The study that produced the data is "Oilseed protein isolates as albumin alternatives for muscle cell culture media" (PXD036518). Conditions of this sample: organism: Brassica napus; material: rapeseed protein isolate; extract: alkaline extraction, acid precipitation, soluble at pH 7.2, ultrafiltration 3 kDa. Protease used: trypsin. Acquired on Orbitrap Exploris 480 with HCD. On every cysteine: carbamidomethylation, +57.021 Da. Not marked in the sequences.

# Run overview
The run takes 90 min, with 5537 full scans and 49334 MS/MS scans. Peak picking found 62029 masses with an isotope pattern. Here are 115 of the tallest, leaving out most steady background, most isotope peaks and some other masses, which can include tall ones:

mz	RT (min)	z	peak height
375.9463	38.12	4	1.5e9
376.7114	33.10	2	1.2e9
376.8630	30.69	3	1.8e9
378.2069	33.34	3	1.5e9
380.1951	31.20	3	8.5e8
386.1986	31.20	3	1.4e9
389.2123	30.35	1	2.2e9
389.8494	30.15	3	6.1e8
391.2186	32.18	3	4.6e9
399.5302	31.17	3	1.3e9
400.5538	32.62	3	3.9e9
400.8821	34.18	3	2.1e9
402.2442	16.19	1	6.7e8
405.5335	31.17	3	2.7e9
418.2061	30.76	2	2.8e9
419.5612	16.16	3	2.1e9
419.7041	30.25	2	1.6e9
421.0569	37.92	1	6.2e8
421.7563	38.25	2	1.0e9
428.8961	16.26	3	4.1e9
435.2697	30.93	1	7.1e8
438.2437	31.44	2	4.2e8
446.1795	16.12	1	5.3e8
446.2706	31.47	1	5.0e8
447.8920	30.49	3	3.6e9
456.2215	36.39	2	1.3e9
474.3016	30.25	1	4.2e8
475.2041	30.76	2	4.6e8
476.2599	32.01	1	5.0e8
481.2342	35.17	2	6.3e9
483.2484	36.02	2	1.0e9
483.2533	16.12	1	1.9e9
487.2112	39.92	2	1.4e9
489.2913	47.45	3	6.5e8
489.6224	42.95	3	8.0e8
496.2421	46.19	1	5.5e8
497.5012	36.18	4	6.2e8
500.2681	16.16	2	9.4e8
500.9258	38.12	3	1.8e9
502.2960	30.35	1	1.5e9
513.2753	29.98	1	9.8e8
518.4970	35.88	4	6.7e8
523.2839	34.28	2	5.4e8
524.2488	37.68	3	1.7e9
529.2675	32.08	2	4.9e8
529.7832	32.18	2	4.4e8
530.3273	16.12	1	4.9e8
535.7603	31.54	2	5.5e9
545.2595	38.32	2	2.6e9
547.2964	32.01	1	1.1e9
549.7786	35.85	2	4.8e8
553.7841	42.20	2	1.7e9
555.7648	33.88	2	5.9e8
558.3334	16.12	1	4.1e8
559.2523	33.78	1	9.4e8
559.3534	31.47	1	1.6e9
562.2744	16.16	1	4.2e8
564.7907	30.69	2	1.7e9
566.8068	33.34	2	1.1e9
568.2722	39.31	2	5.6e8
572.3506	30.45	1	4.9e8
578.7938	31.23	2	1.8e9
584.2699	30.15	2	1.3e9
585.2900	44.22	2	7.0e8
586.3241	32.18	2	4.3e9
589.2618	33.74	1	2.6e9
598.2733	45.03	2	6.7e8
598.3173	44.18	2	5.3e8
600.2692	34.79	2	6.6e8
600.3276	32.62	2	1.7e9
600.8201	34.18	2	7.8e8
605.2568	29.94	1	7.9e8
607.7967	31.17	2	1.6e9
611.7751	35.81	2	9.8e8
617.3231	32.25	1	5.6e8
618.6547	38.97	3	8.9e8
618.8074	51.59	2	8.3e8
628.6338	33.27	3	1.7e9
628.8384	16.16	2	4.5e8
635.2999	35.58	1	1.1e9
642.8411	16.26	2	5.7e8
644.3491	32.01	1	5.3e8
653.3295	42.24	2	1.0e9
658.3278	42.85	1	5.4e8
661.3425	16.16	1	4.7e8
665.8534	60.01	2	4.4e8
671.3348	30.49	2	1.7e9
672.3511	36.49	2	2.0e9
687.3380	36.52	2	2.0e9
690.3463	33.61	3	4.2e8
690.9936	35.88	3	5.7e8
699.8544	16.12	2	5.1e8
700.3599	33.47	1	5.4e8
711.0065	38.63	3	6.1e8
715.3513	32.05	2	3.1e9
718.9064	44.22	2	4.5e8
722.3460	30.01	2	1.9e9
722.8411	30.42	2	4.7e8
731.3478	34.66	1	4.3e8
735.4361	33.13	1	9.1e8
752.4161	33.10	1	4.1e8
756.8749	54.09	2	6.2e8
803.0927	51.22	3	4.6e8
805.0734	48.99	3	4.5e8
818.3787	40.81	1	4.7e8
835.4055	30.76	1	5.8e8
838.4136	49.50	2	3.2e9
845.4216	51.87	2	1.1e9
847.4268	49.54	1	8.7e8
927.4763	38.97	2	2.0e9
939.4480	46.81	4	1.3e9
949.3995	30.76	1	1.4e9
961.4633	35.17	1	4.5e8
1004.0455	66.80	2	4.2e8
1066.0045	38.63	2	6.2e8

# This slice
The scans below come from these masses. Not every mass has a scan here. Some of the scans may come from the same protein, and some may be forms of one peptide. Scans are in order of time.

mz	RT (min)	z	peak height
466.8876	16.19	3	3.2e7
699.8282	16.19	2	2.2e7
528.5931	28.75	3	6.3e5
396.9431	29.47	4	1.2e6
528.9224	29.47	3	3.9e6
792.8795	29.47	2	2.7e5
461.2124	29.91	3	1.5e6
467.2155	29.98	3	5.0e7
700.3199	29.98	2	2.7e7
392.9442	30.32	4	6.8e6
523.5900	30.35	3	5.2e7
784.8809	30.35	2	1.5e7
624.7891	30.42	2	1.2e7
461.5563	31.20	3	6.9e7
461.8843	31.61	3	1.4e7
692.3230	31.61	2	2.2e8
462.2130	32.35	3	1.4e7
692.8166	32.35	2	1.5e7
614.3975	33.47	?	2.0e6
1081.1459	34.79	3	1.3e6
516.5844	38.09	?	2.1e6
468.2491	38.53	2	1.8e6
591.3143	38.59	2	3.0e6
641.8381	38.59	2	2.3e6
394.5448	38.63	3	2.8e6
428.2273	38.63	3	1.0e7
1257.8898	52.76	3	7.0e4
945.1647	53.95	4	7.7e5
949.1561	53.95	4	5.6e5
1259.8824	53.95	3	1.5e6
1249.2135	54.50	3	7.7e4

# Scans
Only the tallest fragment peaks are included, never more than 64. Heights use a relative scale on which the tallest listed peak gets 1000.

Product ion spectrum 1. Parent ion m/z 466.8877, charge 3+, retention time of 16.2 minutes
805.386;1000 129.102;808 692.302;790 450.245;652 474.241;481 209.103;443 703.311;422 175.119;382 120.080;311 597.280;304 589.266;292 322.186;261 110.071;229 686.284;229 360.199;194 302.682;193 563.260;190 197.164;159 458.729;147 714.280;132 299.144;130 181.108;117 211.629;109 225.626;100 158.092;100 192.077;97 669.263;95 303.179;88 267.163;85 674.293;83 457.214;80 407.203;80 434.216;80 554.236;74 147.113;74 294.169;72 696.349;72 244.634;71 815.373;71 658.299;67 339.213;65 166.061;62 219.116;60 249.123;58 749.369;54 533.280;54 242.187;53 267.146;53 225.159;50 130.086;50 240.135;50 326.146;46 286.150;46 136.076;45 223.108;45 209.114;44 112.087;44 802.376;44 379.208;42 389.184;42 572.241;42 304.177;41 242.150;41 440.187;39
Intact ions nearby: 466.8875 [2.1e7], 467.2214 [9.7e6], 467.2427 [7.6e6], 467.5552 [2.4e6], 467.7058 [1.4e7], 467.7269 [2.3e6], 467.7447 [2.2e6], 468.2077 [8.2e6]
Match: AHIQM[Oxidation]VNDNGQR [99%]
Assigned peaks:
110.071	immonium H
112.087	immonium R-NH3
158.092	y1-NH3
175.119	y1
181.108	a2
209.103	b2
225.626	b4++
242.150	int(IQ)
286.150	y2-NH3
299.144	b5++
303.179	y2
304.177	b3-H2O
322.186	b3
360.199	y3
379.208	int(HIQ)
389.184	int(IQM[Oxidation])
450.245	b4
457.214	y4-NH3
474.241	y4
533.280	b5-CH4SO
572.241	y5-NH3
589.266	y5
597.280	b5
686.284	y6-NH3
696.349	b6
703.311	y6
802.376	y7

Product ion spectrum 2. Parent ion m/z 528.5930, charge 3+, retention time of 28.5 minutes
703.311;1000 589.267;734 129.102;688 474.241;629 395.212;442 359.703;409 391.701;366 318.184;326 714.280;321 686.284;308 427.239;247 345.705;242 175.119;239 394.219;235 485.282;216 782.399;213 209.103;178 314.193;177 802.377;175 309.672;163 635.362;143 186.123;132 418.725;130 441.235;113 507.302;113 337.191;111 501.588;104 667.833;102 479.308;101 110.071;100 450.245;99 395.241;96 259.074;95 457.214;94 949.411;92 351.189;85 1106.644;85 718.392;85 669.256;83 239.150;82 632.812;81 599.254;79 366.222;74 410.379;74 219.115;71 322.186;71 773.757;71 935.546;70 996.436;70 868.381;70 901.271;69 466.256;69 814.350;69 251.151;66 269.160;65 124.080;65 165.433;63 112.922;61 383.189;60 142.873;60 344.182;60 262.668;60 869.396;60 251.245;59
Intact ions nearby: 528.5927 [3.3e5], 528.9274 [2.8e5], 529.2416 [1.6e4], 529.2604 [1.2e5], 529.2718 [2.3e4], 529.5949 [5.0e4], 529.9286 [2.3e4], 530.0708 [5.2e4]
Compared with scan 1, the neutral mass is about 185.12 Da heavier. Shared peaks include scan 1's y1, y4, y5, y6 and y7. Moved by the same mass, divided by the ion's charge: that scan's b2 to 394.219 (b4 here), b3 to 507.302 (b5 here), b4 to 635.362 (b6 here), b4++ to 318.184 (b6++ here), b5 to 782.399 (b7 here).
Match: GKAHIQM[Oxidation]VNDNGQR [99%]
Assigned peaks:
110.071	immonium H
175.119	y1
186.123	b2
209.103	int(AH)
239.150	b3-H2O
251.151	int(HI)
309.672	b6-NH3++
318.184	b6++
322.186	int(AHI)
366.222	a4
383.189	b7-NH3++
391.701	b7++
394.219	b4
441.235	b8++
450.245	int(AHIQ)
457.214	y4-NH3
474.241	y4
479.308	a5
507.302	b5
589.267	y5
635.362	b6
686.284	y6-NH3
703.311	y6
718.392	b7-CH4SO
782.399	b7
802.377	y7
949.411	y8

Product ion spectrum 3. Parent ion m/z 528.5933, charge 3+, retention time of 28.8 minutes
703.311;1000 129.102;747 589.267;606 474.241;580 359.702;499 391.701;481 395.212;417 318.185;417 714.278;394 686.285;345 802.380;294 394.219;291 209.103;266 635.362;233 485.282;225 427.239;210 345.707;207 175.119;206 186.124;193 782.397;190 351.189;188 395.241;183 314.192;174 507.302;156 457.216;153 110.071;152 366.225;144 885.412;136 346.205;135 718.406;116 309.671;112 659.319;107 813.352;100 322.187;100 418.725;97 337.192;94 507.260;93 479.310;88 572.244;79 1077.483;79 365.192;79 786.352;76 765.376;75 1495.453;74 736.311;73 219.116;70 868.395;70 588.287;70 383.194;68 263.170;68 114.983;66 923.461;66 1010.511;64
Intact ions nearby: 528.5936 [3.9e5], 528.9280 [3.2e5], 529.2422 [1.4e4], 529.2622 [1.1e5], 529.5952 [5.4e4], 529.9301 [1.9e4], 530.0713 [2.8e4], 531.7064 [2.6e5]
Same precursor as scan 2 and at about the same time. Recurring here: that scan's b6++, b7, b7++, y1, y4, y5, y6 and y7.
Match: GKAHIQM[Oxidation]VNDNGQR [99%]
Assigned peaks:
110.071	immonium H
175.119	y1
186.124	b2
209.103	int(AH)
309.671	b6-NH3++
318.185	b6++
322.187	int(AHI)
366.225	a4
391.701	b7++
394.219	b4
457.216	y4-NH3
474.241	y4
479.310	a5
507.260	prec-CH4SO+++
507.302	b5
572.244	y5-NH3
589.267	y5
635.362	b6
686.285	y6-NH3
703.311	y6
765.376	b7-NH3
782.397	b7
802.380	y7
885.412	y8-CH4SO
1077.483	y9

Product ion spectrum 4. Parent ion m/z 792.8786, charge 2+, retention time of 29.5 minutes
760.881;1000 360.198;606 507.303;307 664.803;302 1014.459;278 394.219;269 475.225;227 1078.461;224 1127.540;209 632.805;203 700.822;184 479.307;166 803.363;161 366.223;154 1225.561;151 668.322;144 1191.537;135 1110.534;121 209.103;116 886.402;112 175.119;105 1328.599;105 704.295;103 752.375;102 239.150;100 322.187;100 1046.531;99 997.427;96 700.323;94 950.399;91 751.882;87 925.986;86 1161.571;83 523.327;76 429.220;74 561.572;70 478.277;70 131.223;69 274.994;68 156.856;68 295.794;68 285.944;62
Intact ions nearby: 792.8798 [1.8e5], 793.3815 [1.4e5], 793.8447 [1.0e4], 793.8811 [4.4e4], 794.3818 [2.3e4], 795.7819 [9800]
Compared with scan 3, this peptide measures about 0.98 Da heavier. Recurring here: that scan's b4, b5 and y1. Moved by the same mass: that scan's y4 to 475.225, y6 to 704.295, y7 to 803.363, y9 to 1078.461.
Match: GKAHIQM[Oxidation]VNDN[Deamidated]GQR [99%]
Assigned peaks:
175.119	y1
209.103	int(AH)
239.150	b3-H2O
322.187	int(AHI)
360.198	y3
366.223	a4
394.219	b4
475.225	y4
479.307	a5
507.303	b5
632.805	y11-CH4SO++
664.803	y11++
668.322	y12-CH4SO++
700.323	y12++
704.295	y6
760.881	prec-CH4SO++
803.363	y7
886.402	y8-CH4SO
950.399	y8
1014.459	y9-CH4SO
1046.531	b10-CH4SO
1078.461	y9
1110.534	b10
1127.540	y10-CH4SO
1191.537	y10
1225.561	b11
1328.599	y11

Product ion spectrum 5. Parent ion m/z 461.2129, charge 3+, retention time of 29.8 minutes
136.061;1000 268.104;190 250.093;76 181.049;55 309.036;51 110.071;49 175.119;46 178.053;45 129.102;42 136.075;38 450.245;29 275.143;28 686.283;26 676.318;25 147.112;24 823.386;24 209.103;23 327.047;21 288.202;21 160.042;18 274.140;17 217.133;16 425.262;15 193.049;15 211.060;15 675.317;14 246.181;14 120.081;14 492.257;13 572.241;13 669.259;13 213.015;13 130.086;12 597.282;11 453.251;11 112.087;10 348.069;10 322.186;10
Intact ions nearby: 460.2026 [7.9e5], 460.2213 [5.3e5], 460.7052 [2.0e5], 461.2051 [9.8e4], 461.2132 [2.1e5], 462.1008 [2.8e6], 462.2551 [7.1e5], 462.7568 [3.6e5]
Match: AHIQM[Oxidation]VNDN[Ammonia-loss]GQR [20%] or AHIQM[Oxidation]VNDNGQ[Ammonia-loss]R [10%] or AHIQM[Oxidation]VN[Ammonia-loss]DNGQR [5%]
Assigned peaks (first sequence):
110.071	immonium H
112.087	immonium R-NH3
175.119	y1
209.103	b2
322.186	b3
450.245	b4
572.241	y5
597.282	b5
669.259	y6-NH3
686.283	y6

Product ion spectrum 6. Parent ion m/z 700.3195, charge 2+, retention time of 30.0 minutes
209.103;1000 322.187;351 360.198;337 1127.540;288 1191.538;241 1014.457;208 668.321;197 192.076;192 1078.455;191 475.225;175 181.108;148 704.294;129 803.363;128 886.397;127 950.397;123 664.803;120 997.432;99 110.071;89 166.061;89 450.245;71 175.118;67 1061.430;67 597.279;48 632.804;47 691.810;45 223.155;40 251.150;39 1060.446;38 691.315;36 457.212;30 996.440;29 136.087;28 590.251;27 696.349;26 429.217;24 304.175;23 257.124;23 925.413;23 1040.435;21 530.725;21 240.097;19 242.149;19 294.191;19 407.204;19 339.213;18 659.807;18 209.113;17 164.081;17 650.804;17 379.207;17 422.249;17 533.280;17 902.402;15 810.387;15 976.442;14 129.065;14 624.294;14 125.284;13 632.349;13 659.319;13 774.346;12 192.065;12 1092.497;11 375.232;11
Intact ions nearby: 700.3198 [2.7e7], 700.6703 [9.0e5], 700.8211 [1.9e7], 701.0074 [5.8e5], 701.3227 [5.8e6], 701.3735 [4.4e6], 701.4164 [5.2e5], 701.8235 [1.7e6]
Against scan 1, the neutral mass is about 0.98 Da heavier. The peaks in common include scan 1's b2, b3, b4, b5, b6, y1 and y3. Moved by the same mass: that scan's y4 to 475.225, y5 to 590.251, y6 to 704.294, y7 to 803.363.
Match: AHIQM[Oxidation]VNDN[Deamidated]GQR [99%]
Assigned peaks:
110.071	immonium H
175.118	y1
181.108	a2
209.103	b2
223.155	int(HI-CO)
242.149	int(IQ)
251.150	int(HI)
294.191	a3
304.175	b3-H2O
322.187	b3
360.198	y3
379.207	int(HIQ)
422.249	a4
450.245	b4
457.212	y4-H2O
475.225	y4
530.725	y9-H2O++
533.280	b5-CH4SO
590.251	y5
597.279	b5
632.349	b6-CH4SO
632.804	y11-CH4SO++
664.803	y11++
668.321	prec-CH4SO++
691.315	prec-H2O++
691.810	prec-NH3++
696.349	b6
704.294	y6
803.363	y7
810.387	b7
886.397	y8-CH4SO
925.413	b8
950.397	y8
976.442	b9-CH4SO
1014.457	y9-CH4SO
1040.435	b9
1060.446	y9-H2O
1061.430	y9-NH3
1078.455	y9
1127.540	y10-CH4SO
1191.538	y10

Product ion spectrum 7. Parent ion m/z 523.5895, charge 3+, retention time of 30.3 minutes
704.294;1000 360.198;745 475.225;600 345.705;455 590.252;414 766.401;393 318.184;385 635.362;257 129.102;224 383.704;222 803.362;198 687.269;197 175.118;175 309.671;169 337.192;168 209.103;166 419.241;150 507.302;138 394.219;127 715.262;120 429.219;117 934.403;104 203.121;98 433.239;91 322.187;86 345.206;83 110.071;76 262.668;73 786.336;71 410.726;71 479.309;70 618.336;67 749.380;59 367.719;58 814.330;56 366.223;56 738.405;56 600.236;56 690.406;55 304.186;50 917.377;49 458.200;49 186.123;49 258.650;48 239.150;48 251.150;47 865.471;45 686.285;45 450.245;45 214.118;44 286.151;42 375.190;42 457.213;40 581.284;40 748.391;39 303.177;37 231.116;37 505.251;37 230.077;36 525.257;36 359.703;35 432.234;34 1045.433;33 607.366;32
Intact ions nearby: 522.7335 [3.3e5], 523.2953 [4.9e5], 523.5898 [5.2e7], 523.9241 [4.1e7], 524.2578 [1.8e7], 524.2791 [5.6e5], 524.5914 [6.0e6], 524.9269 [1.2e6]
Compared with scan 4, the neutral mass is about 16.00 Da lighter. Recurring here: scan 4's b4, b5, y1, y3, y4, y6 and y7. Moved by the same mass: scan 4's y8 to 934.403.
Match: GKAHIQMVNDN[Deamidated]GQR [99%]
Assigned peaks:
110.071	immonium H
175.118	y1
186.123	b2
203.121	int(MV-CO)
209.103	int(AH)
214.118	int(VN)
230.077	int(ND)
231.116	int(MV)
239.150	b3-H2O
251.150	int(HI)
286.151	y2-NH3
303.177	y2
309.671	b6-NH3++
318.184	b6++
322.187	int(AHI)
360.198	y3
366.223	a4
375.190	b7-NH3++
383.704	b7++
394.219	b4
433.239	b8++
450.245	int(AHIQ)
457.213	y4-H2O
458.200	y4-NH3
475.225	y4
479.309	a5
507.302	b5
590.252	y5
607.366	a6
618.336	b6-NH3
635.362	b6
686.285	y6-H2O
687.269	y6-NH3
704.294	y6
738.405	a7
748.391	b7-H2O
749.380	b7-NH3
766.401	b7
786.336	y7-NH3
803.362	y7
865.471	b8
917.377	y8-NH3
934.403	y8
1045.433	y9-NH3

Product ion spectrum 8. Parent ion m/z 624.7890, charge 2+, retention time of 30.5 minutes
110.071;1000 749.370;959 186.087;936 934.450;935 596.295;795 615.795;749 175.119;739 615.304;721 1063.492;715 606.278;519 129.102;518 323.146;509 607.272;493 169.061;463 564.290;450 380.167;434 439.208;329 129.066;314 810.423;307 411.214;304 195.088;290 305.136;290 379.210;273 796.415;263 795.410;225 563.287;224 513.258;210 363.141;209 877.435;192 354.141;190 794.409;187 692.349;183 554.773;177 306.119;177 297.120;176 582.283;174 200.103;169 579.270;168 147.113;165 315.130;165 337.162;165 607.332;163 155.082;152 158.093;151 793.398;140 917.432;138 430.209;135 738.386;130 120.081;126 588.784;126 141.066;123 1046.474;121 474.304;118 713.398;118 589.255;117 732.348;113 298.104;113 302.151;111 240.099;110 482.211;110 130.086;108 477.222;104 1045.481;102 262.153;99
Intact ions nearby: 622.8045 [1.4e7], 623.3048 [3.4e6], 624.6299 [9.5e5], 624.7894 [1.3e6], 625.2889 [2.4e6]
Match: GQEGQGQGQGFR [99%]
Assigned peaks:
120.081	immonium F
158.093	a2
169.061	b2-NH3
175.119	y1
186.087	b2
297.120	b3-H2O
298.104	b3-NH3
315.130	b3
354.141	b4-H2O
379.210	y3
564.290	y5
692.349	y6
732.348	y7-NH3
749.370	y7
877.435	y8
917.432	y9-NH3
934.450	y9
1045.481	y10-H2O
1046.474	y10-NH3
1063.492	y10

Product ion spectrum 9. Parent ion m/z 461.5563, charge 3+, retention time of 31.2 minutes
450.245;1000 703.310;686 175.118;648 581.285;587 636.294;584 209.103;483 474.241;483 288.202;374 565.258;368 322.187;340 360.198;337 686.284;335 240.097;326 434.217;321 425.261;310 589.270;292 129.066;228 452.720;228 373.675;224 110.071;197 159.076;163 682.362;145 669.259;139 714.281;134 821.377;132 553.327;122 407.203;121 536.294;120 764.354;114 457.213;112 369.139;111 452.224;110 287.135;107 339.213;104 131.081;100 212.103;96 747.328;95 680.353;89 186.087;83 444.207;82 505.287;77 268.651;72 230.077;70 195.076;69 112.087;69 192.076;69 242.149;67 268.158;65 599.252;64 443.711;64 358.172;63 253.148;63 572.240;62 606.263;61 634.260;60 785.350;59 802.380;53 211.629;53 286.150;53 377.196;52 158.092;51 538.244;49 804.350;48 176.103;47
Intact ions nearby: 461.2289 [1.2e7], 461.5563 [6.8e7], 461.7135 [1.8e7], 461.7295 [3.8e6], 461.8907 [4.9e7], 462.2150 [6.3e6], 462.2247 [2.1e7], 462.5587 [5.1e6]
Compared with scan 1, this peptide measures about 15.99 Da lighter. Recurring here: that scan's b3, b4, y1, y3, y4, y5, y6 and y7. Moved by the same mass: scan 1's b5 to 581.285, b6 to 680.353.
Match: AHIQMVNDNGQR [99%]
Assigned peaks:
110.071	immonium H
112.087	immonium R-NH3
158.092	y1-NH3
175.118	y1
186.087	int(GQ)
209.103	b2
230.077	int(ND)
242.149	int(IQ)
286.150	y2-NH3
322.187	b3
360.198	y3
450.245	b4
457.213	y4-NH3
474.241	y4
572.240	y5-NH3
581.285	b5
589.270	y5
680.353	b6
686.284	y6-NH3
703.310	y6
785.350	y7-NH3
802.380	y7
Likely interfering peptide: TGQAMGAMR, charge 2, m/z 461.71; its peaks: b2 159.076, b3 287.135, b4 358.172, y3 377.196, y4 434.217, y5 565.258, y6 636.294, y7 764.354, y8 821.377

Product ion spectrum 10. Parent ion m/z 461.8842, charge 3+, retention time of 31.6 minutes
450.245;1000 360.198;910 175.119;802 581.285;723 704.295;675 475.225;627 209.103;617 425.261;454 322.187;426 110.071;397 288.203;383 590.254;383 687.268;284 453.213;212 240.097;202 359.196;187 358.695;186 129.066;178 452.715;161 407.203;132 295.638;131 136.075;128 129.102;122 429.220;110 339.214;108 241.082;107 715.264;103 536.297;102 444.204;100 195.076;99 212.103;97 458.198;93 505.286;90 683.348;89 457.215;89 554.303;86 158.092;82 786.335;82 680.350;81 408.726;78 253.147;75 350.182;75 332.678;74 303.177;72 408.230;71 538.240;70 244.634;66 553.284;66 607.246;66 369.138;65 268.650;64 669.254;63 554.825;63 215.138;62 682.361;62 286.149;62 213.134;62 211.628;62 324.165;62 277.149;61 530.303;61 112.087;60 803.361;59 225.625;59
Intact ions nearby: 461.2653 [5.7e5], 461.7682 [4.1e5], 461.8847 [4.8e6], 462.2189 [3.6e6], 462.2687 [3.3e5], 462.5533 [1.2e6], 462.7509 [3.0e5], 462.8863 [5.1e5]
Compared with scan 9, the neutral mass is about 0.98 Da heavier. Recurring here: scan 9's b2, b3, b4, b5, b6, y1 and y3. Moved by the same mass: scan 9's y4 to 475.225, y5 to 590.254, y6 to 704.295, y7 to 803.361.
Match: AHIQMVNDN[Deamidated]GQR [99%]
Assigned peaks:
110.071	immonium H
112.087	immonium R-NH3
158.092	y1-NH3
175.119	y1
209.103	b2
225.625	b4++
286.149	y2-NH3
303.177	y2
322.187	b3
360.198	y3
450.245	b4
457.215	y4-H2O
458.198	y4-NH3
475.225	y4
581.285	b5
590.254	y5
680.350	b6
687.268	y6-NH3
704.295	y6
786.335	y7-NH3
803.361	y7

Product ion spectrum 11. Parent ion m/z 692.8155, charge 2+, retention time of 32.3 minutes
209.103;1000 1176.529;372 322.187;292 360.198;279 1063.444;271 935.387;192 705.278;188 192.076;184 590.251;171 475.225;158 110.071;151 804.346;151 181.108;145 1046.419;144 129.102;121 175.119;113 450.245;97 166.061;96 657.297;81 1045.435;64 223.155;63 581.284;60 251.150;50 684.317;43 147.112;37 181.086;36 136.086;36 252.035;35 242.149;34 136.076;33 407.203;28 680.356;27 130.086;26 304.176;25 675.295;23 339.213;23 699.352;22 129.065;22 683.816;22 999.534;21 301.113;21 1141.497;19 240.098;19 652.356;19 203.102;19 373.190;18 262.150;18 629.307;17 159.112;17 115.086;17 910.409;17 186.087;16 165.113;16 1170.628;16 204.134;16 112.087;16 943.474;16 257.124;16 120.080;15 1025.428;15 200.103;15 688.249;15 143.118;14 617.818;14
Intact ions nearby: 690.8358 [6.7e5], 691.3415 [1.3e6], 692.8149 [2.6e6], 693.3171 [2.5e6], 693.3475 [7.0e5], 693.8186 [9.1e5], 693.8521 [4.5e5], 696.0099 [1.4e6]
Against scan 10, this peptide measures about 0.99 Da heavier. Shared peaks include scan 10's b3, b4, b5, b6, y1, y3, y4 and y5. Shifted by that mass: scan 10's y6 to 705.278, y7 to 804.346.
Match: AHIQMVN[Deamidated]DN[Deamidated]GQR [99%]
Assigned peaks:
110.071	immonium H
112.087	immonium R-NH3
175.119	y1
181.108	a2
186.087	int(GQ)
209.103	b2
223.155	int(HI-CO)
242.149	int(IQ)
251.150	int(HI)
301.113	int(N[Deamidated]GQ)
304.176	b3-H2O
322.187	b3
360.198	y3
373.190	int(IQM)
450.245	b4
475.225	y4
581.284	b5
590.251	y5
652.356	a6
657.297	y11++
680.356	b6
683.816	prec-H2O++
688.249	y6-NH3
705.278	y6
804.346	y7
910.409	b8
935.387	y8
1025.428	b9
1045.435	y9-H2O
1046.419	y9-NH3
1063.444	y9
1176.529	y10

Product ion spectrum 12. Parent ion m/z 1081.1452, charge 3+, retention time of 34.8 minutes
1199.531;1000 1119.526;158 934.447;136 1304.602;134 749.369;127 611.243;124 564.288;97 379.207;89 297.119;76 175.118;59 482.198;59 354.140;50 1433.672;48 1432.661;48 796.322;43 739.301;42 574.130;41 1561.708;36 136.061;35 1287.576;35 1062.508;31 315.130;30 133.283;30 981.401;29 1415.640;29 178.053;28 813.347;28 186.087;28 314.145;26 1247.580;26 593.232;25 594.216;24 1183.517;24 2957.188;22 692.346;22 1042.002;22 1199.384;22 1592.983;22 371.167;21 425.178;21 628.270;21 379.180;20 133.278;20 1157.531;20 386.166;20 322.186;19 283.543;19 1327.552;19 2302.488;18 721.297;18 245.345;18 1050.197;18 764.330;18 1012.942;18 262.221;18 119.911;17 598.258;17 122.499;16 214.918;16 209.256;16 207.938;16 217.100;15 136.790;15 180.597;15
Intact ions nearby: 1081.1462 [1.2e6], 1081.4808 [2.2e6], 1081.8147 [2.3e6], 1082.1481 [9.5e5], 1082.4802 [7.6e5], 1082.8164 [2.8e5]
Match: AETFMDSPVFGQGQGQEQGQGQGQGQGQGFR [90%]
Assigned peaks:
175.118	y1
297.119	int(GQE-H2O)
314.145	int(QGQ)
315.130	int(GQE)
322.186	y2
371.167	int(GQGQ)
379.207	y3
386.166	int(QEQ)
564.288	y5
692.346	y6
749.369	y7
934.447	y9
1062.508	y10
1119.526	y11
1247.580	y12
1287.576	y13-NH3
1304.602	y13
1415.640	y14-NH3
1432.661	y14
1433.672	y14 M+1
1561.708	y15

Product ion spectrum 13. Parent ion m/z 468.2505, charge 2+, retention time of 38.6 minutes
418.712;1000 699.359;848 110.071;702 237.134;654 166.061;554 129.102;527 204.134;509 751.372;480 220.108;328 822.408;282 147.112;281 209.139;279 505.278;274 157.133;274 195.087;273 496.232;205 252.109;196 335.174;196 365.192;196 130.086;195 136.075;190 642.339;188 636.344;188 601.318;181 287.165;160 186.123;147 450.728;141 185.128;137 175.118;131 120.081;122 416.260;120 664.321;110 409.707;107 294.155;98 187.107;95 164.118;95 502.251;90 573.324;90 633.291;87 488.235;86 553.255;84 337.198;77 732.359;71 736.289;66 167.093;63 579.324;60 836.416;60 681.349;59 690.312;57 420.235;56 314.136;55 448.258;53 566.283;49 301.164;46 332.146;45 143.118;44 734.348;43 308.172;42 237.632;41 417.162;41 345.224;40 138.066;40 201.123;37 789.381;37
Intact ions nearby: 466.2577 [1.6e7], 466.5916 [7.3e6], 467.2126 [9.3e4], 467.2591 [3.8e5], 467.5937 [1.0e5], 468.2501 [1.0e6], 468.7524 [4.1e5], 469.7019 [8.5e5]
Match: VHGHGLMGK [90%]
Assigned peaks:
110.071	immonium H
129.102	y1-H2O
130.086	y1-NH3
147.112	y1
167.093	int(HG-CO)
186.123	y2-H2O
187.107	y2-NH3
195.087	int(HG)
204.134	y2
209.139	a2
237.134	b2
252.109	int(GHG)
294.155	b3
301.164	b6++
308.172	int(HGL)
332.146	int(HGH)
335.174	y3
365.192	int(GHGL)
418.712	y8++
448.258	y4
488.235	b5
505.278	y5
573.324	a6
601.318	b6
642.339	y6
699.359	y7
732.359	b7
789.381	b8
836.416	y8

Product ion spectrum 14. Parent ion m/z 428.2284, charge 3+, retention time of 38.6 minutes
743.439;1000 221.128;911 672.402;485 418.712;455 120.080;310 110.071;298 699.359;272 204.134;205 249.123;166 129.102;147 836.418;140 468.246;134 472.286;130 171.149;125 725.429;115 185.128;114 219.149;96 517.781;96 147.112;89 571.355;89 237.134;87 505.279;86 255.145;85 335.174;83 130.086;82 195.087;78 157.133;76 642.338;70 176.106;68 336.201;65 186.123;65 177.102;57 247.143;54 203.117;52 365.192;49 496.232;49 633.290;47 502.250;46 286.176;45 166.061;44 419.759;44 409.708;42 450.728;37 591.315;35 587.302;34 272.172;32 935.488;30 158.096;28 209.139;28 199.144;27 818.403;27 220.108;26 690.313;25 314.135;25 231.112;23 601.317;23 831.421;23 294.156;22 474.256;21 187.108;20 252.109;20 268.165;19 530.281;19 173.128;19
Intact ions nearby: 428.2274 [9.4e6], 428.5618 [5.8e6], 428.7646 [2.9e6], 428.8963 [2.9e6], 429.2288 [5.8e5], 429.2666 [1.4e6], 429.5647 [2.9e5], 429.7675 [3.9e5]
Relative to scan 13, this peptide measures about 347.18 Da heavier. Recurring here: that scan's y1, y2, y3, y5, y6, y7, y8 and y8++.
Match: TFVVHGHGLMGK [99%]
Assigned peaks:
110.071	immonium H
120.080	immonium F
129.102	y1-H2O
130.086	y1-NH3
147.112	y1
171.149	int(VV-CO)
186.123	y2-H2O
187.108	y2-NH3
195.087	int(HG)
199.144	int(VV)
204.134	y2
209.139	int(VH-CO)
219.149	int(FV-CO)
221.128	a2
231.112	b2-H2O
237.134	int(VH)
247.143	int(FV)
249.123	b2
252.109	int(GHG)
294.156	int(VHG)
335.174	y3
336.201	int(VVH)
365.192	int(GHGL)
418.712	y8++
468.246	y9++
505.279	y5
517.781	y10++
591.315	y11++
642.338	y6
699.359	y7
836.418	y8
935.488	y9

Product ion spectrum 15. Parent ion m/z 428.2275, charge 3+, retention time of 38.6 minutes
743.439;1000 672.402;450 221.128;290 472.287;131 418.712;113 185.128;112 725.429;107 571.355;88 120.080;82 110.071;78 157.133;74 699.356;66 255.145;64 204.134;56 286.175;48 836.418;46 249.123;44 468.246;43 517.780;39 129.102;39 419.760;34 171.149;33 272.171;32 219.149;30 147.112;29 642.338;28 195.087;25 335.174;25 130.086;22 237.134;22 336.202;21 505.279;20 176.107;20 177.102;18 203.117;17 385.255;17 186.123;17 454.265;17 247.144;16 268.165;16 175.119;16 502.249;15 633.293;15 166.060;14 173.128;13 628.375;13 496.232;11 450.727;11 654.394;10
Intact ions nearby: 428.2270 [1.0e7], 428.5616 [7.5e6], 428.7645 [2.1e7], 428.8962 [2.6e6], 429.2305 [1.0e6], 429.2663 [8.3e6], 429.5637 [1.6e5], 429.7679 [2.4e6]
The same precursor as scan 14 and at about the same time. Recurring here: that scan's y3, y5, y6, y7, y8, y8++, y9++ and y10++.
Match: TFVVHGHGLMGK [99%]
Assigned peaks:
110.071	immonium H
120.080	immonium F
129.102	y1-H2O
130.086	y1-NH3
147.112	y1
186.123	y2-H2O
204.134	y2
221.128	a2
249.123	b2
335.174	y3
336.202	int(VVH)
418.712	y8++
468.246	y9++
505.279	y5
517.780	y10++
642.338	y6
699.356	y7
836.418	y8

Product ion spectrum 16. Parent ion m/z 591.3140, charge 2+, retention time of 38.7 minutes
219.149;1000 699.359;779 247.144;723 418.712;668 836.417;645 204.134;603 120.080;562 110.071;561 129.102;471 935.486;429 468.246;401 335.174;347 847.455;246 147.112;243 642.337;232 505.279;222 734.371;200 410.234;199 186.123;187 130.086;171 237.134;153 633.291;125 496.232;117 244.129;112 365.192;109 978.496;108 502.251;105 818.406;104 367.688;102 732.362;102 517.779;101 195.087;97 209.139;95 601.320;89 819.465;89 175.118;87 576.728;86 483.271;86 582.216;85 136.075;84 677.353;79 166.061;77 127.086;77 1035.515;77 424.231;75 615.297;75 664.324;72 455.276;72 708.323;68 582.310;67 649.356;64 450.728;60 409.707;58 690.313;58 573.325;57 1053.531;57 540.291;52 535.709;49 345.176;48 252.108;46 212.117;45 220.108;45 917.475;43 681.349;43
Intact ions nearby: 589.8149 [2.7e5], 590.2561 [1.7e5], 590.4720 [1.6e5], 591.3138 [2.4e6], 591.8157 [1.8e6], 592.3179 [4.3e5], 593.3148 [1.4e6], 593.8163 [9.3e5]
Against scan 15, the neutral mass is about 101.05 Da lighter. Shared peaks include that scan's y3, y5, y6, y7, y8, y8++, y9++ and y10++.
Match: FVVHGHGLMGK [99%]
Assigned peaks:
110.071	immonium H
120.080	immonium F
129.102	y1-H2O
130.086	y1-NH3
147.112	y1
186.123	y2-H2O
195.087	int(HG)
204.134	y2
209.139	int(VH-CO)
219.149	a2
237.134	int(VH)
247.144	b2
252.108	int(GHG)
335.174	y3
365.192	int(GHGL)
367.688	b7++
418.712	y8++
424.231	b8++
455.276	a4
468.246	y9++
483.271	b4
505.279	y5
517.779	y10++
540.291	b5
582.310	prec-H2O++
642.337	y6
649.356	a6
677.353	b6
699.359	y7
734.371	b7
819.465	a8
836.417	y8
847.455	b8
935.486	y9
978.496	b9
1035.515	b10

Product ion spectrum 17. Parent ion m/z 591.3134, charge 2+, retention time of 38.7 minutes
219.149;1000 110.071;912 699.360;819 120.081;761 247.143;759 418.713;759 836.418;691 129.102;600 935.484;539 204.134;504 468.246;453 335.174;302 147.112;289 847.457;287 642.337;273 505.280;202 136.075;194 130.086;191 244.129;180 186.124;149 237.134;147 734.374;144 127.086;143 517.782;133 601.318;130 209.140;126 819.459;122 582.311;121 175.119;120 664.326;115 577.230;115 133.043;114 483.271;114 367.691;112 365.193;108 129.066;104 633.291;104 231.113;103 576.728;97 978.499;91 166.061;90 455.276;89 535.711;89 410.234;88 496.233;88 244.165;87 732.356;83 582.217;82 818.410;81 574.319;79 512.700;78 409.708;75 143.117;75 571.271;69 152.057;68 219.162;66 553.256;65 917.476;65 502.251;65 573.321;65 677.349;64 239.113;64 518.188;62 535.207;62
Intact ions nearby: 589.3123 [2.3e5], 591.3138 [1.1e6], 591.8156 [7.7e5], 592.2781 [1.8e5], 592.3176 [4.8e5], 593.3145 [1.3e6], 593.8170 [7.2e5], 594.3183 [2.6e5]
Same precursor as scan 16 and at about the same time. Recurring here: that scan's y5, y6, y7, y8, y8++, y9, y9++ and y10++.
Match: FVVHGHGLMGK [99%]
Assigned peaks:
110.071	immonium H
120.081	immonium F
129.102	y1-H2O
130.086	y1-NH3
147.112	y1
186.124	y2-H2O
204.134	y2
209.140	int(VH-CO)
219.149	a2
237.134	int(VH)
247.143	b2
335.174	y3
365.193	int(GHGL)
367.691	b7++
418.713	y8++
455.276	a4
468.246	y9++
483.271	b4
505.280	y5
517.782	y10++
582.311	prec-H2O++
642.337	y6
677.349	b6
699.360	y7
734.374	b7
819.459	a8
836.418	y8
847.457	b8
935.484	y9
978.499	b9

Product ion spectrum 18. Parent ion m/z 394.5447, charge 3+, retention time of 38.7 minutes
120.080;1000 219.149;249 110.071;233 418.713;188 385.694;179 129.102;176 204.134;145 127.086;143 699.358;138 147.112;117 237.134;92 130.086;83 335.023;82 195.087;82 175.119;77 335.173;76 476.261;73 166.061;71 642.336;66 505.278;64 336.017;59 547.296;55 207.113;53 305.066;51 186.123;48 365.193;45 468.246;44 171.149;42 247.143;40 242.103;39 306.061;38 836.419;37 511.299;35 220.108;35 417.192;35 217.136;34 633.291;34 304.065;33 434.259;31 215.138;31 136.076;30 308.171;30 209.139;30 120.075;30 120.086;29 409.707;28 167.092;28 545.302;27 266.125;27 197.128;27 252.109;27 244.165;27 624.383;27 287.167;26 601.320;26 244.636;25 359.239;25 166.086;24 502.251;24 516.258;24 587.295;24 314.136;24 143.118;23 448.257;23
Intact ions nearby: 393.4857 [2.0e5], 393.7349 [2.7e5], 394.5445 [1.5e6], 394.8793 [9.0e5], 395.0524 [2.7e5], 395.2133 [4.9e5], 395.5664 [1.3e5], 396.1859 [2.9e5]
The same neutral mass as scan 17, at another charge and at about the same time. The peaks in common include scan 17's y2, y3, y5, y6, y7, y8, y8++ and y9++.
Match: FVVHGHGLMGK [99%]
Assigned peaks:
110.071	immonium H
120.080	immonium F
129.102	y1-H2O
130.086	y1-NH3
147.112	y1
167.092	int(HG-CO)
186.123	y2-H2O
195.087	int(HG)
204.134	y2
209.139	int(VH-CO)
219.149	a2
237.134	int(VH)
247.143	b2
252.109	int(GHG)
308.171	int(HGL)
335.173	y3
365.193	int(GHGL)
418.713	y8++
448.257	y4
468.246	y9++
505.278	y5
642.336	y6
699.358	y7
836.419	y8

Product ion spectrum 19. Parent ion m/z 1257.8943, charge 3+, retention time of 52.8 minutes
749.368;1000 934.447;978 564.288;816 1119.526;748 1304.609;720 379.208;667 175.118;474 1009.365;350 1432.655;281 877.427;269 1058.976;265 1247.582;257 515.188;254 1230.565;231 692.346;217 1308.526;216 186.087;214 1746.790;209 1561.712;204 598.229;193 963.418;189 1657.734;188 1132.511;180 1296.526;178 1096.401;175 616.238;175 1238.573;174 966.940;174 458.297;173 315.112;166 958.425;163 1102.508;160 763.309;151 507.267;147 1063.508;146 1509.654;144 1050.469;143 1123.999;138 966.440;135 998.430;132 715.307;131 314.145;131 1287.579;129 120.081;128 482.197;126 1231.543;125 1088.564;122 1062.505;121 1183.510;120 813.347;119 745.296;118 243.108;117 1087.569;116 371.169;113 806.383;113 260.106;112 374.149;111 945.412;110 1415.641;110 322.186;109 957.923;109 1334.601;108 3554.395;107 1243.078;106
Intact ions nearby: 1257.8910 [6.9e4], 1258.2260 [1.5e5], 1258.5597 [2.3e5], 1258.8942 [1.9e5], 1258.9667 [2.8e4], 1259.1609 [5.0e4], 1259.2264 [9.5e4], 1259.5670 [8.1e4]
Against scan 12, the neutral mass is about 530.25 Da heavier. Shared peaks include that scan's y7, y9, y10, y11, y12, y13, y14 and y15.
Match: VTPGCAETFM[Oxidation]DSPVFGQGQGQEQGQGQGQGQGQGFR [85%] or VTPGCAETFMDSP[Oxidation]VFGQGQGQEQGQGQGQGQGQGFR [5%]
Assigned peaks (first sequence):
120.081	immonium F
175.118	y1
186.087	int(GQ)
243.108	int(GQG)
314.145	int(QGQ)
315.112	int(PGC)
322.186	y2
371.169	int(GQGQ)
379.208	y3
507.267	y4
515.188	int(PGCAE)
564.288	y5
616.238	int(PGCAET)
692.346	y6
715.307	b7
749.368	y7
877.427	y8
934.447	y9
945.412	b9-H2O
957.923	y19-NH3++
958.425	y19-NH3++ M+1
963.418	b9
966.440	y19++
966.940	y19++ M+1
1050.469	y21-NH3++
1058.976	y21++
1062.505	y10
1063.508	y10 M+1
1102.508	y11-NH3
1119.526	y11
1123.999	y22-NH3++
1132.511	y22++
1230.565	y24++
1247.582	y12
1287.579	y13-NH3
1304.609	y13
1415.641	y14-NH3
1432.655	y14
1561.712	y15
1746.790	y17

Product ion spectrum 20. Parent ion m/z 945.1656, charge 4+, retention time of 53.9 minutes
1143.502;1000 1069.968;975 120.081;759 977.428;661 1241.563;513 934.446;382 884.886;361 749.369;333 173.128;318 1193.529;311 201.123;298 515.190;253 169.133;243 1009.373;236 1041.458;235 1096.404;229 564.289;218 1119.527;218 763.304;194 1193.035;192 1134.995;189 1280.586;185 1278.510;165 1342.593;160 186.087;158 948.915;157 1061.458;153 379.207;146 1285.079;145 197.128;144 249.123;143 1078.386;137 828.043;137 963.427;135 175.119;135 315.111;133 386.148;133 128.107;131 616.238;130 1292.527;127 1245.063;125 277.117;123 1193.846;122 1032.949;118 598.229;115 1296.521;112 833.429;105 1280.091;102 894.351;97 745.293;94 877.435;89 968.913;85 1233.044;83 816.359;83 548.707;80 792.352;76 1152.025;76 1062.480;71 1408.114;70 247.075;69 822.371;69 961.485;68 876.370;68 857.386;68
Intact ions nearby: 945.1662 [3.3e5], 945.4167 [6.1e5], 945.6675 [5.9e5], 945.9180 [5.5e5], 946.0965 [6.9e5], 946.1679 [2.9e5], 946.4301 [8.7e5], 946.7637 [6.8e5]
Against scan 19, this peptide measures about 5.97 Da heavier. Recurring here: scan 19's b9, y1, y3, y5, y7, y8, y9 and y11.
Match: VTPGCAETFMDSPVFGQGQGQEQGQGQGQGQGQGFR with a sodium ion in place of a proton (+21.982 Da) (unlocalised) [90%]
Assigned peaks:
120.081	immonium F
169.133	int(PV-CO)
173.128	a2
175.119	y1
186.087	int(GQ)
197.128	int(PV)
201.123	b2
247.075	int(MD)
249.123	int(TF)
315.111	int(PGC)
379.207	y3
386.148	int(PGCA)
515.190	int(PGCAE)
564.289	y5
616.238	int(PGCAET)
749.369	y7
792.352	y15++
816.359	b8
876.370	y17-NH3++
877.435	y8
884.886	y17++
934.446	y9
948.915	y18++
963.427	b9
968.913	y19-NH3++
977.428	y19++
1032.949	y20-NH3++
1041.458	y20++
1061.458	y21-NH3++
1069.968	y21++
1119.527	y11
1134.995	y22-NH3++
1143.502	y22++
1193.035	y23++
1193.529	y23++ M+1
1233.044	y24-NH3++
1241.563	y24++
1278.510	b12-H2O
1285.079	y25++
1296.521	b12
1342.593	y26++
1408.114	y27++

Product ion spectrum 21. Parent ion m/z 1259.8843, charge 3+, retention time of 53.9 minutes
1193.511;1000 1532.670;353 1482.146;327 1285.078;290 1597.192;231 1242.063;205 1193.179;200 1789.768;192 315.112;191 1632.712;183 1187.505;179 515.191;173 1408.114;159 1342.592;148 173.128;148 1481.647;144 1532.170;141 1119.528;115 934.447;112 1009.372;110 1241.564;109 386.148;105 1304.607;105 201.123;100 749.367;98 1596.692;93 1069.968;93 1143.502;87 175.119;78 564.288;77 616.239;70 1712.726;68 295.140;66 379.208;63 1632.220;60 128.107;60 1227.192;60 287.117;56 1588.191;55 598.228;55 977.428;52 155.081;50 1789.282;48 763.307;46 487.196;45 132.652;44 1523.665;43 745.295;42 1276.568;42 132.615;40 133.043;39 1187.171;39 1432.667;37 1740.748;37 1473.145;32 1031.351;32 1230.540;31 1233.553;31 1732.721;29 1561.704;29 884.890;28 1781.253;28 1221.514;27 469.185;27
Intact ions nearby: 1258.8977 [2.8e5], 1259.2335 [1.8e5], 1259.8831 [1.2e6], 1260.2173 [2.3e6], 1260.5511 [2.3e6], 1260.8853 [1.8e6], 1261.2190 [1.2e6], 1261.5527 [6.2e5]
The same neutral mass as scan 20, at another charge and at about the same time. The peaks in common include that scan's y17++, y19++, y21++, y22++, y24++, y25++, y26++ and y27++.
Match: VTPGCAETFMDSPVFGQGQGQEQGQGQGQGQGQGFR and a sodium ion in place of a proton (+21.982 Da), position not fixed by the fragments [90%]
Assigned peaks:
133.043	immonium C(cam)
173.128	a2
175.119	y1
201.123	b2
315.112	int(PGC)
379.208	y3
386.148	int(PGCA)
515.191	int(PGCAE)
564.288	y5
616.239	int(PGCAET)
749.367	y7
884.890	y17++
934.447	y9
977.428	y19++
1069.968	y21++
1119.528	y11
1143.502	y22++
1193.179	y34+++
1241.564	y24++
1242.063	y24++ M+1
1276.568	y25-NH3++
1285.078	y25++
1304.607	y13
1342.592	y26++
1408.114	y27++
1432.667	y14
1473.145	y28-NH3++
1481.647	y28++
1482.146	y28++ M+1
1523.665	y29-NH3++
1532.170	y29++
1532.670	y29++ M+1
1588.191	y30-NH3++
1596.692	y30++
1597.192	y30++ M+1
1632.220	y31++
1632.712	y31++ M+1
1740.748	y33++

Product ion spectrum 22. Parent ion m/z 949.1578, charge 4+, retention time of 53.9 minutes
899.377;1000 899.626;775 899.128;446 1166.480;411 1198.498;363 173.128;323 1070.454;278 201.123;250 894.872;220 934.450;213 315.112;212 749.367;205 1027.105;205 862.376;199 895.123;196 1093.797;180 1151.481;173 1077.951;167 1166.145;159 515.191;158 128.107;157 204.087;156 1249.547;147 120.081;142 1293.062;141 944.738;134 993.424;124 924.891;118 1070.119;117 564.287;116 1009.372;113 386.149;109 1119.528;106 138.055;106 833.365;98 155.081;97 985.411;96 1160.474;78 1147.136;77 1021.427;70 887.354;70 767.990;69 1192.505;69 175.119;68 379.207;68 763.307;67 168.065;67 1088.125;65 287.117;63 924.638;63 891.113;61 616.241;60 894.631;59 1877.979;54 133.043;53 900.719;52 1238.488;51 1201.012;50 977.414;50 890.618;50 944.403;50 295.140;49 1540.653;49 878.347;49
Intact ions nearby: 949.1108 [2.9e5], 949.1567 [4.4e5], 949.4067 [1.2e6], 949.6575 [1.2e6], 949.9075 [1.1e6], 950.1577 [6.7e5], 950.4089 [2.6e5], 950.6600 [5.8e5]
Match: VTPGCAETFMDSPVFGQGQGQEQGQGQGQGQGQGFR with a potassium ion in place of a proton (+37.956 Da); the site is not settled [40%]
Assigned peaks:
120.081	immonium F
133.043	immonium C(cam)
173.128	a2
175.119	y1
201.123	b2
315.112	int(PGC)
379.207	y3
386.149	int(PGCA)
515.191	int(PGCAE)
564.287	y5
616.241	int(PGCAET)
749.367	y7
899.128	y34++++
899.377	y34++++ M+1
899.626	y34++++ M+2
934.450	y9
985.411	y19++
1077.951	y21++
1119.528	y11
1151.481	y22++
1192.505	y23-NH3++
1201.012	y23++
1249.547	y24++
1293.062	y25++

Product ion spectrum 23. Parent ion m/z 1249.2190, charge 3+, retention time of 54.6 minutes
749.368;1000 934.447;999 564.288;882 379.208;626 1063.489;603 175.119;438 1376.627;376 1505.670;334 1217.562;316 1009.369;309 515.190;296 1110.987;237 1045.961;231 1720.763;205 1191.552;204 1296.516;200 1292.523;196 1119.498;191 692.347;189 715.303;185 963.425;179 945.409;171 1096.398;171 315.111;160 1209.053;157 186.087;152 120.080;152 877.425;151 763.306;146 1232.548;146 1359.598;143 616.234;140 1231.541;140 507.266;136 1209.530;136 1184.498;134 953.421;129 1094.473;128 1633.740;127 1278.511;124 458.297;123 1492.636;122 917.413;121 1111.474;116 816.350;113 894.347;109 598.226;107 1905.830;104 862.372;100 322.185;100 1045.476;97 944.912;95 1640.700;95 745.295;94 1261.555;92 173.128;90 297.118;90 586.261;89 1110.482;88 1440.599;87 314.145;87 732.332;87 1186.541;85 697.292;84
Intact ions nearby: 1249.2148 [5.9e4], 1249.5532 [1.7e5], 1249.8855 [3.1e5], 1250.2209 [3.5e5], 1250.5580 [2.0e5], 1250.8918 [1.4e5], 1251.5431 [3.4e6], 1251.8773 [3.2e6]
Against scan 8, this peptide measures about 2497.07 Da heavier. Recurring here: that scan's y1, y3, y5, y6, y7, y8, y9 and y10.
Match: VTPGCAETFM[Oxidation]DSPVFGQGQSQEQGQEGQGQGQGFR [85%]
Assigned peaks:
120.080	immonium F
173.128	a2
175.119	y1
186.087	int(GQ)
314.145	int(QGQ)
315.111	int(PGC)
322.185	y2
379.208	y3
507.266	y4
515.190	int(PGCAE)
564.288	y5
586.261	b6
616.234	int(PGCAET)
692.347	y6
697.292	b7-H2O
715.303	b7
732.332	y7-NH3
749.368	y7
816.350	b8
877.425	y8
917.413	y9-NH3
934.447	y9
944.912	y18-NH3++
945.409	b9-H2O
953.421	y18++
963.425	b9
1045.476	y10-H2O
1045.961	y20++
1063.489	y10
1110.482	y21-H2O++
1110.987	y21-NH3++
1119.498	y21++
1191.552	y11
1209.053	y23-NH3++
1217.562	y23++
1231.541	y12-NH3
1232.548	y12-NH3 M+1
1359.598	y13-NH3
1376.627	y13
1505.670	y14
1633.740	y15
1720.763	y16
1905.830	y18

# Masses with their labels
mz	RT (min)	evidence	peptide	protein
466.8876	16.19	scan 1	AHIQM[Oxidation]VNDNGQR	a variant or close relative of CRU4
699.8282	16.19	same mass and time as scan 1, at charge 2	AHIQM[Oxidation]VNDNGQR	a variant or close relative of CRU4
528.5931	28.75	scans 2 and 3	GKAHIQM[Oxidation]VNDNGQR	a variant or close relative of CRU4
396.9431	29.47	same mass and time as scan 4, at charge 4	GKAHIQM[Oxidation]VNDN[Deamidated]GQR	a variant or close relative of CRU4
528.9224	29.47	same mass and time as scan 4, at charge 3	GKAHIQM[Oxidation]VNDN[Deamidated]GQR	a variant or close relative of CRU4
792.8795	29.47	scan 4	GKAHIQM[Oxidation]VNDN[Deamidated]GQR	a variant or close relative of CRU4
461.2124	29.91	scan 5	AHIQM[Oxidation]VNDN[Ammonia-loss]GQR (only a guess)	a variant or close relative of CRU4, if the peptide is right
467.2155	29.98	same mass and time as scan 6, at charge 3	AHIQM[Oxidation]VNDN[Deamidated]GQR	a variant or close relative of CRU4
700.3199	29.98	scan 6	AHIQM[Oxidation]VNDN[Deamidated]GQR	a variant or close relative of CRU4
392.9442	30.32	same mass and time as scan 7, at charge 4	GKAHIQMVNDN[Deamidated]GQR	a variant or close relative of CRU4
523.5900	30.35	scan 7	GKAHIQMVNDN[Deamidated]GQR	a variant or close relative of CRU4
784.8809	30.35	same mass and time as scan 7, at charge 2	GKAHIQMVNDN[Deamidated]GQR	a variant or close relative of CRU4
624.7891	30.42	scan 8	GQEGQGQGQGFR	a variant or close relative of CRU4
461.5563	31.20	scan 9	AHIQMVNDNGQR	a variant or close relative of CRU4
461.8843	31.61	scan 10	AHIQMVNDN[Deamidated]GQR	a variant or close relative of CRU4
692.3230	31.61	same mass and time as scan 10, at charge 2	AHIQMVNDN[Deamidated]GQR	a variant or close relative of CRU4
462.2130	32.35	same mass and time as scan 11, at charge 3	AHIQMVN[Deamidated]DN[Deamidated]GQR	a variant or close relative of CRU4
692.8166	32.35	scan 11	AHIQMVN[Deamidated]DN[Deamidated]GQR	a variant or close relative of CRU4
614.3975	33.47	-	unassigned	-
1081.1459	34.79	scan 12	AETFMDSPVFGQGQGQEQGQGQGQGQGQGFR	a variant or close relative of CRU4
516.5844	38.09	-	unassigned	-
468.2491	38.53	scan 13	VHGHGLMGK	a variant or close relative of CRU4
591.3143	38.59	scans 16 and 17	FVVHGHGLMGK	a variant or close relative of CRU4
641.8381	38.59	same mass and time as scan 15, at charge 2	TFVVHGHGLMGK	a variant or close relative of CRU4
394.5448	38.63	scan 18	FVVHGHGLMGK	a variant or close relative of CRU4
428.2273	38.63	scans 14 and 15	TFVVHGHGLMGK	a variant or close relative of CRU4
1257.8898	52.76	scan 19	VTPGCAETFM[Oxidation]DSPVFGQGQGQEQGQGQGQGQGQGFR (site uncertain)	a variant or close relative of CRU4
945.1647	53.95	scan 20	VTPGCAETFMDSPVFGQGQGQEQGQGQGQGQGQGFR with a sodium ion in place of a proton (+21.982 Da); the site is not settled	a variant or close relative of CRU4
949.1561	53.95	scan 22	VTPGCAETFMDSPVFGQGQGQEQGQGQGQGQGQGFR and a potassium ion in place of a proton (+37.956 Da), position not fixed by the fragments (only a guess)	a variant or close relative of CRU4, if the peptide is right
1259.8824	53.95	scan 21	VTPGCAETFMDSPVFGQGQGQEQGQGQGQGQGQGFR and a sodium ion in place of a proton (+21.982 Da), position not fixed by the fragments	a variant or close relative of CRU4
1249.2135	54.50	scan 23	VTPGCAETFM[Oxidation]DSPVFGQGQSQEQGQEGQGQGQGFR	a variant or close relative of CRU4

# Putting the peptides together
- Scans 1, 2, 3, 4, 6, 7, 8, 9, 10, 11, 12, 13, 14, 15, 16, 17, 18, 19, 20, 21 and 23: 9 peptides of Cruciferin CRU4 (CRU4, P33522) or of its close relatives. Scans 5 and 22 may belong here too.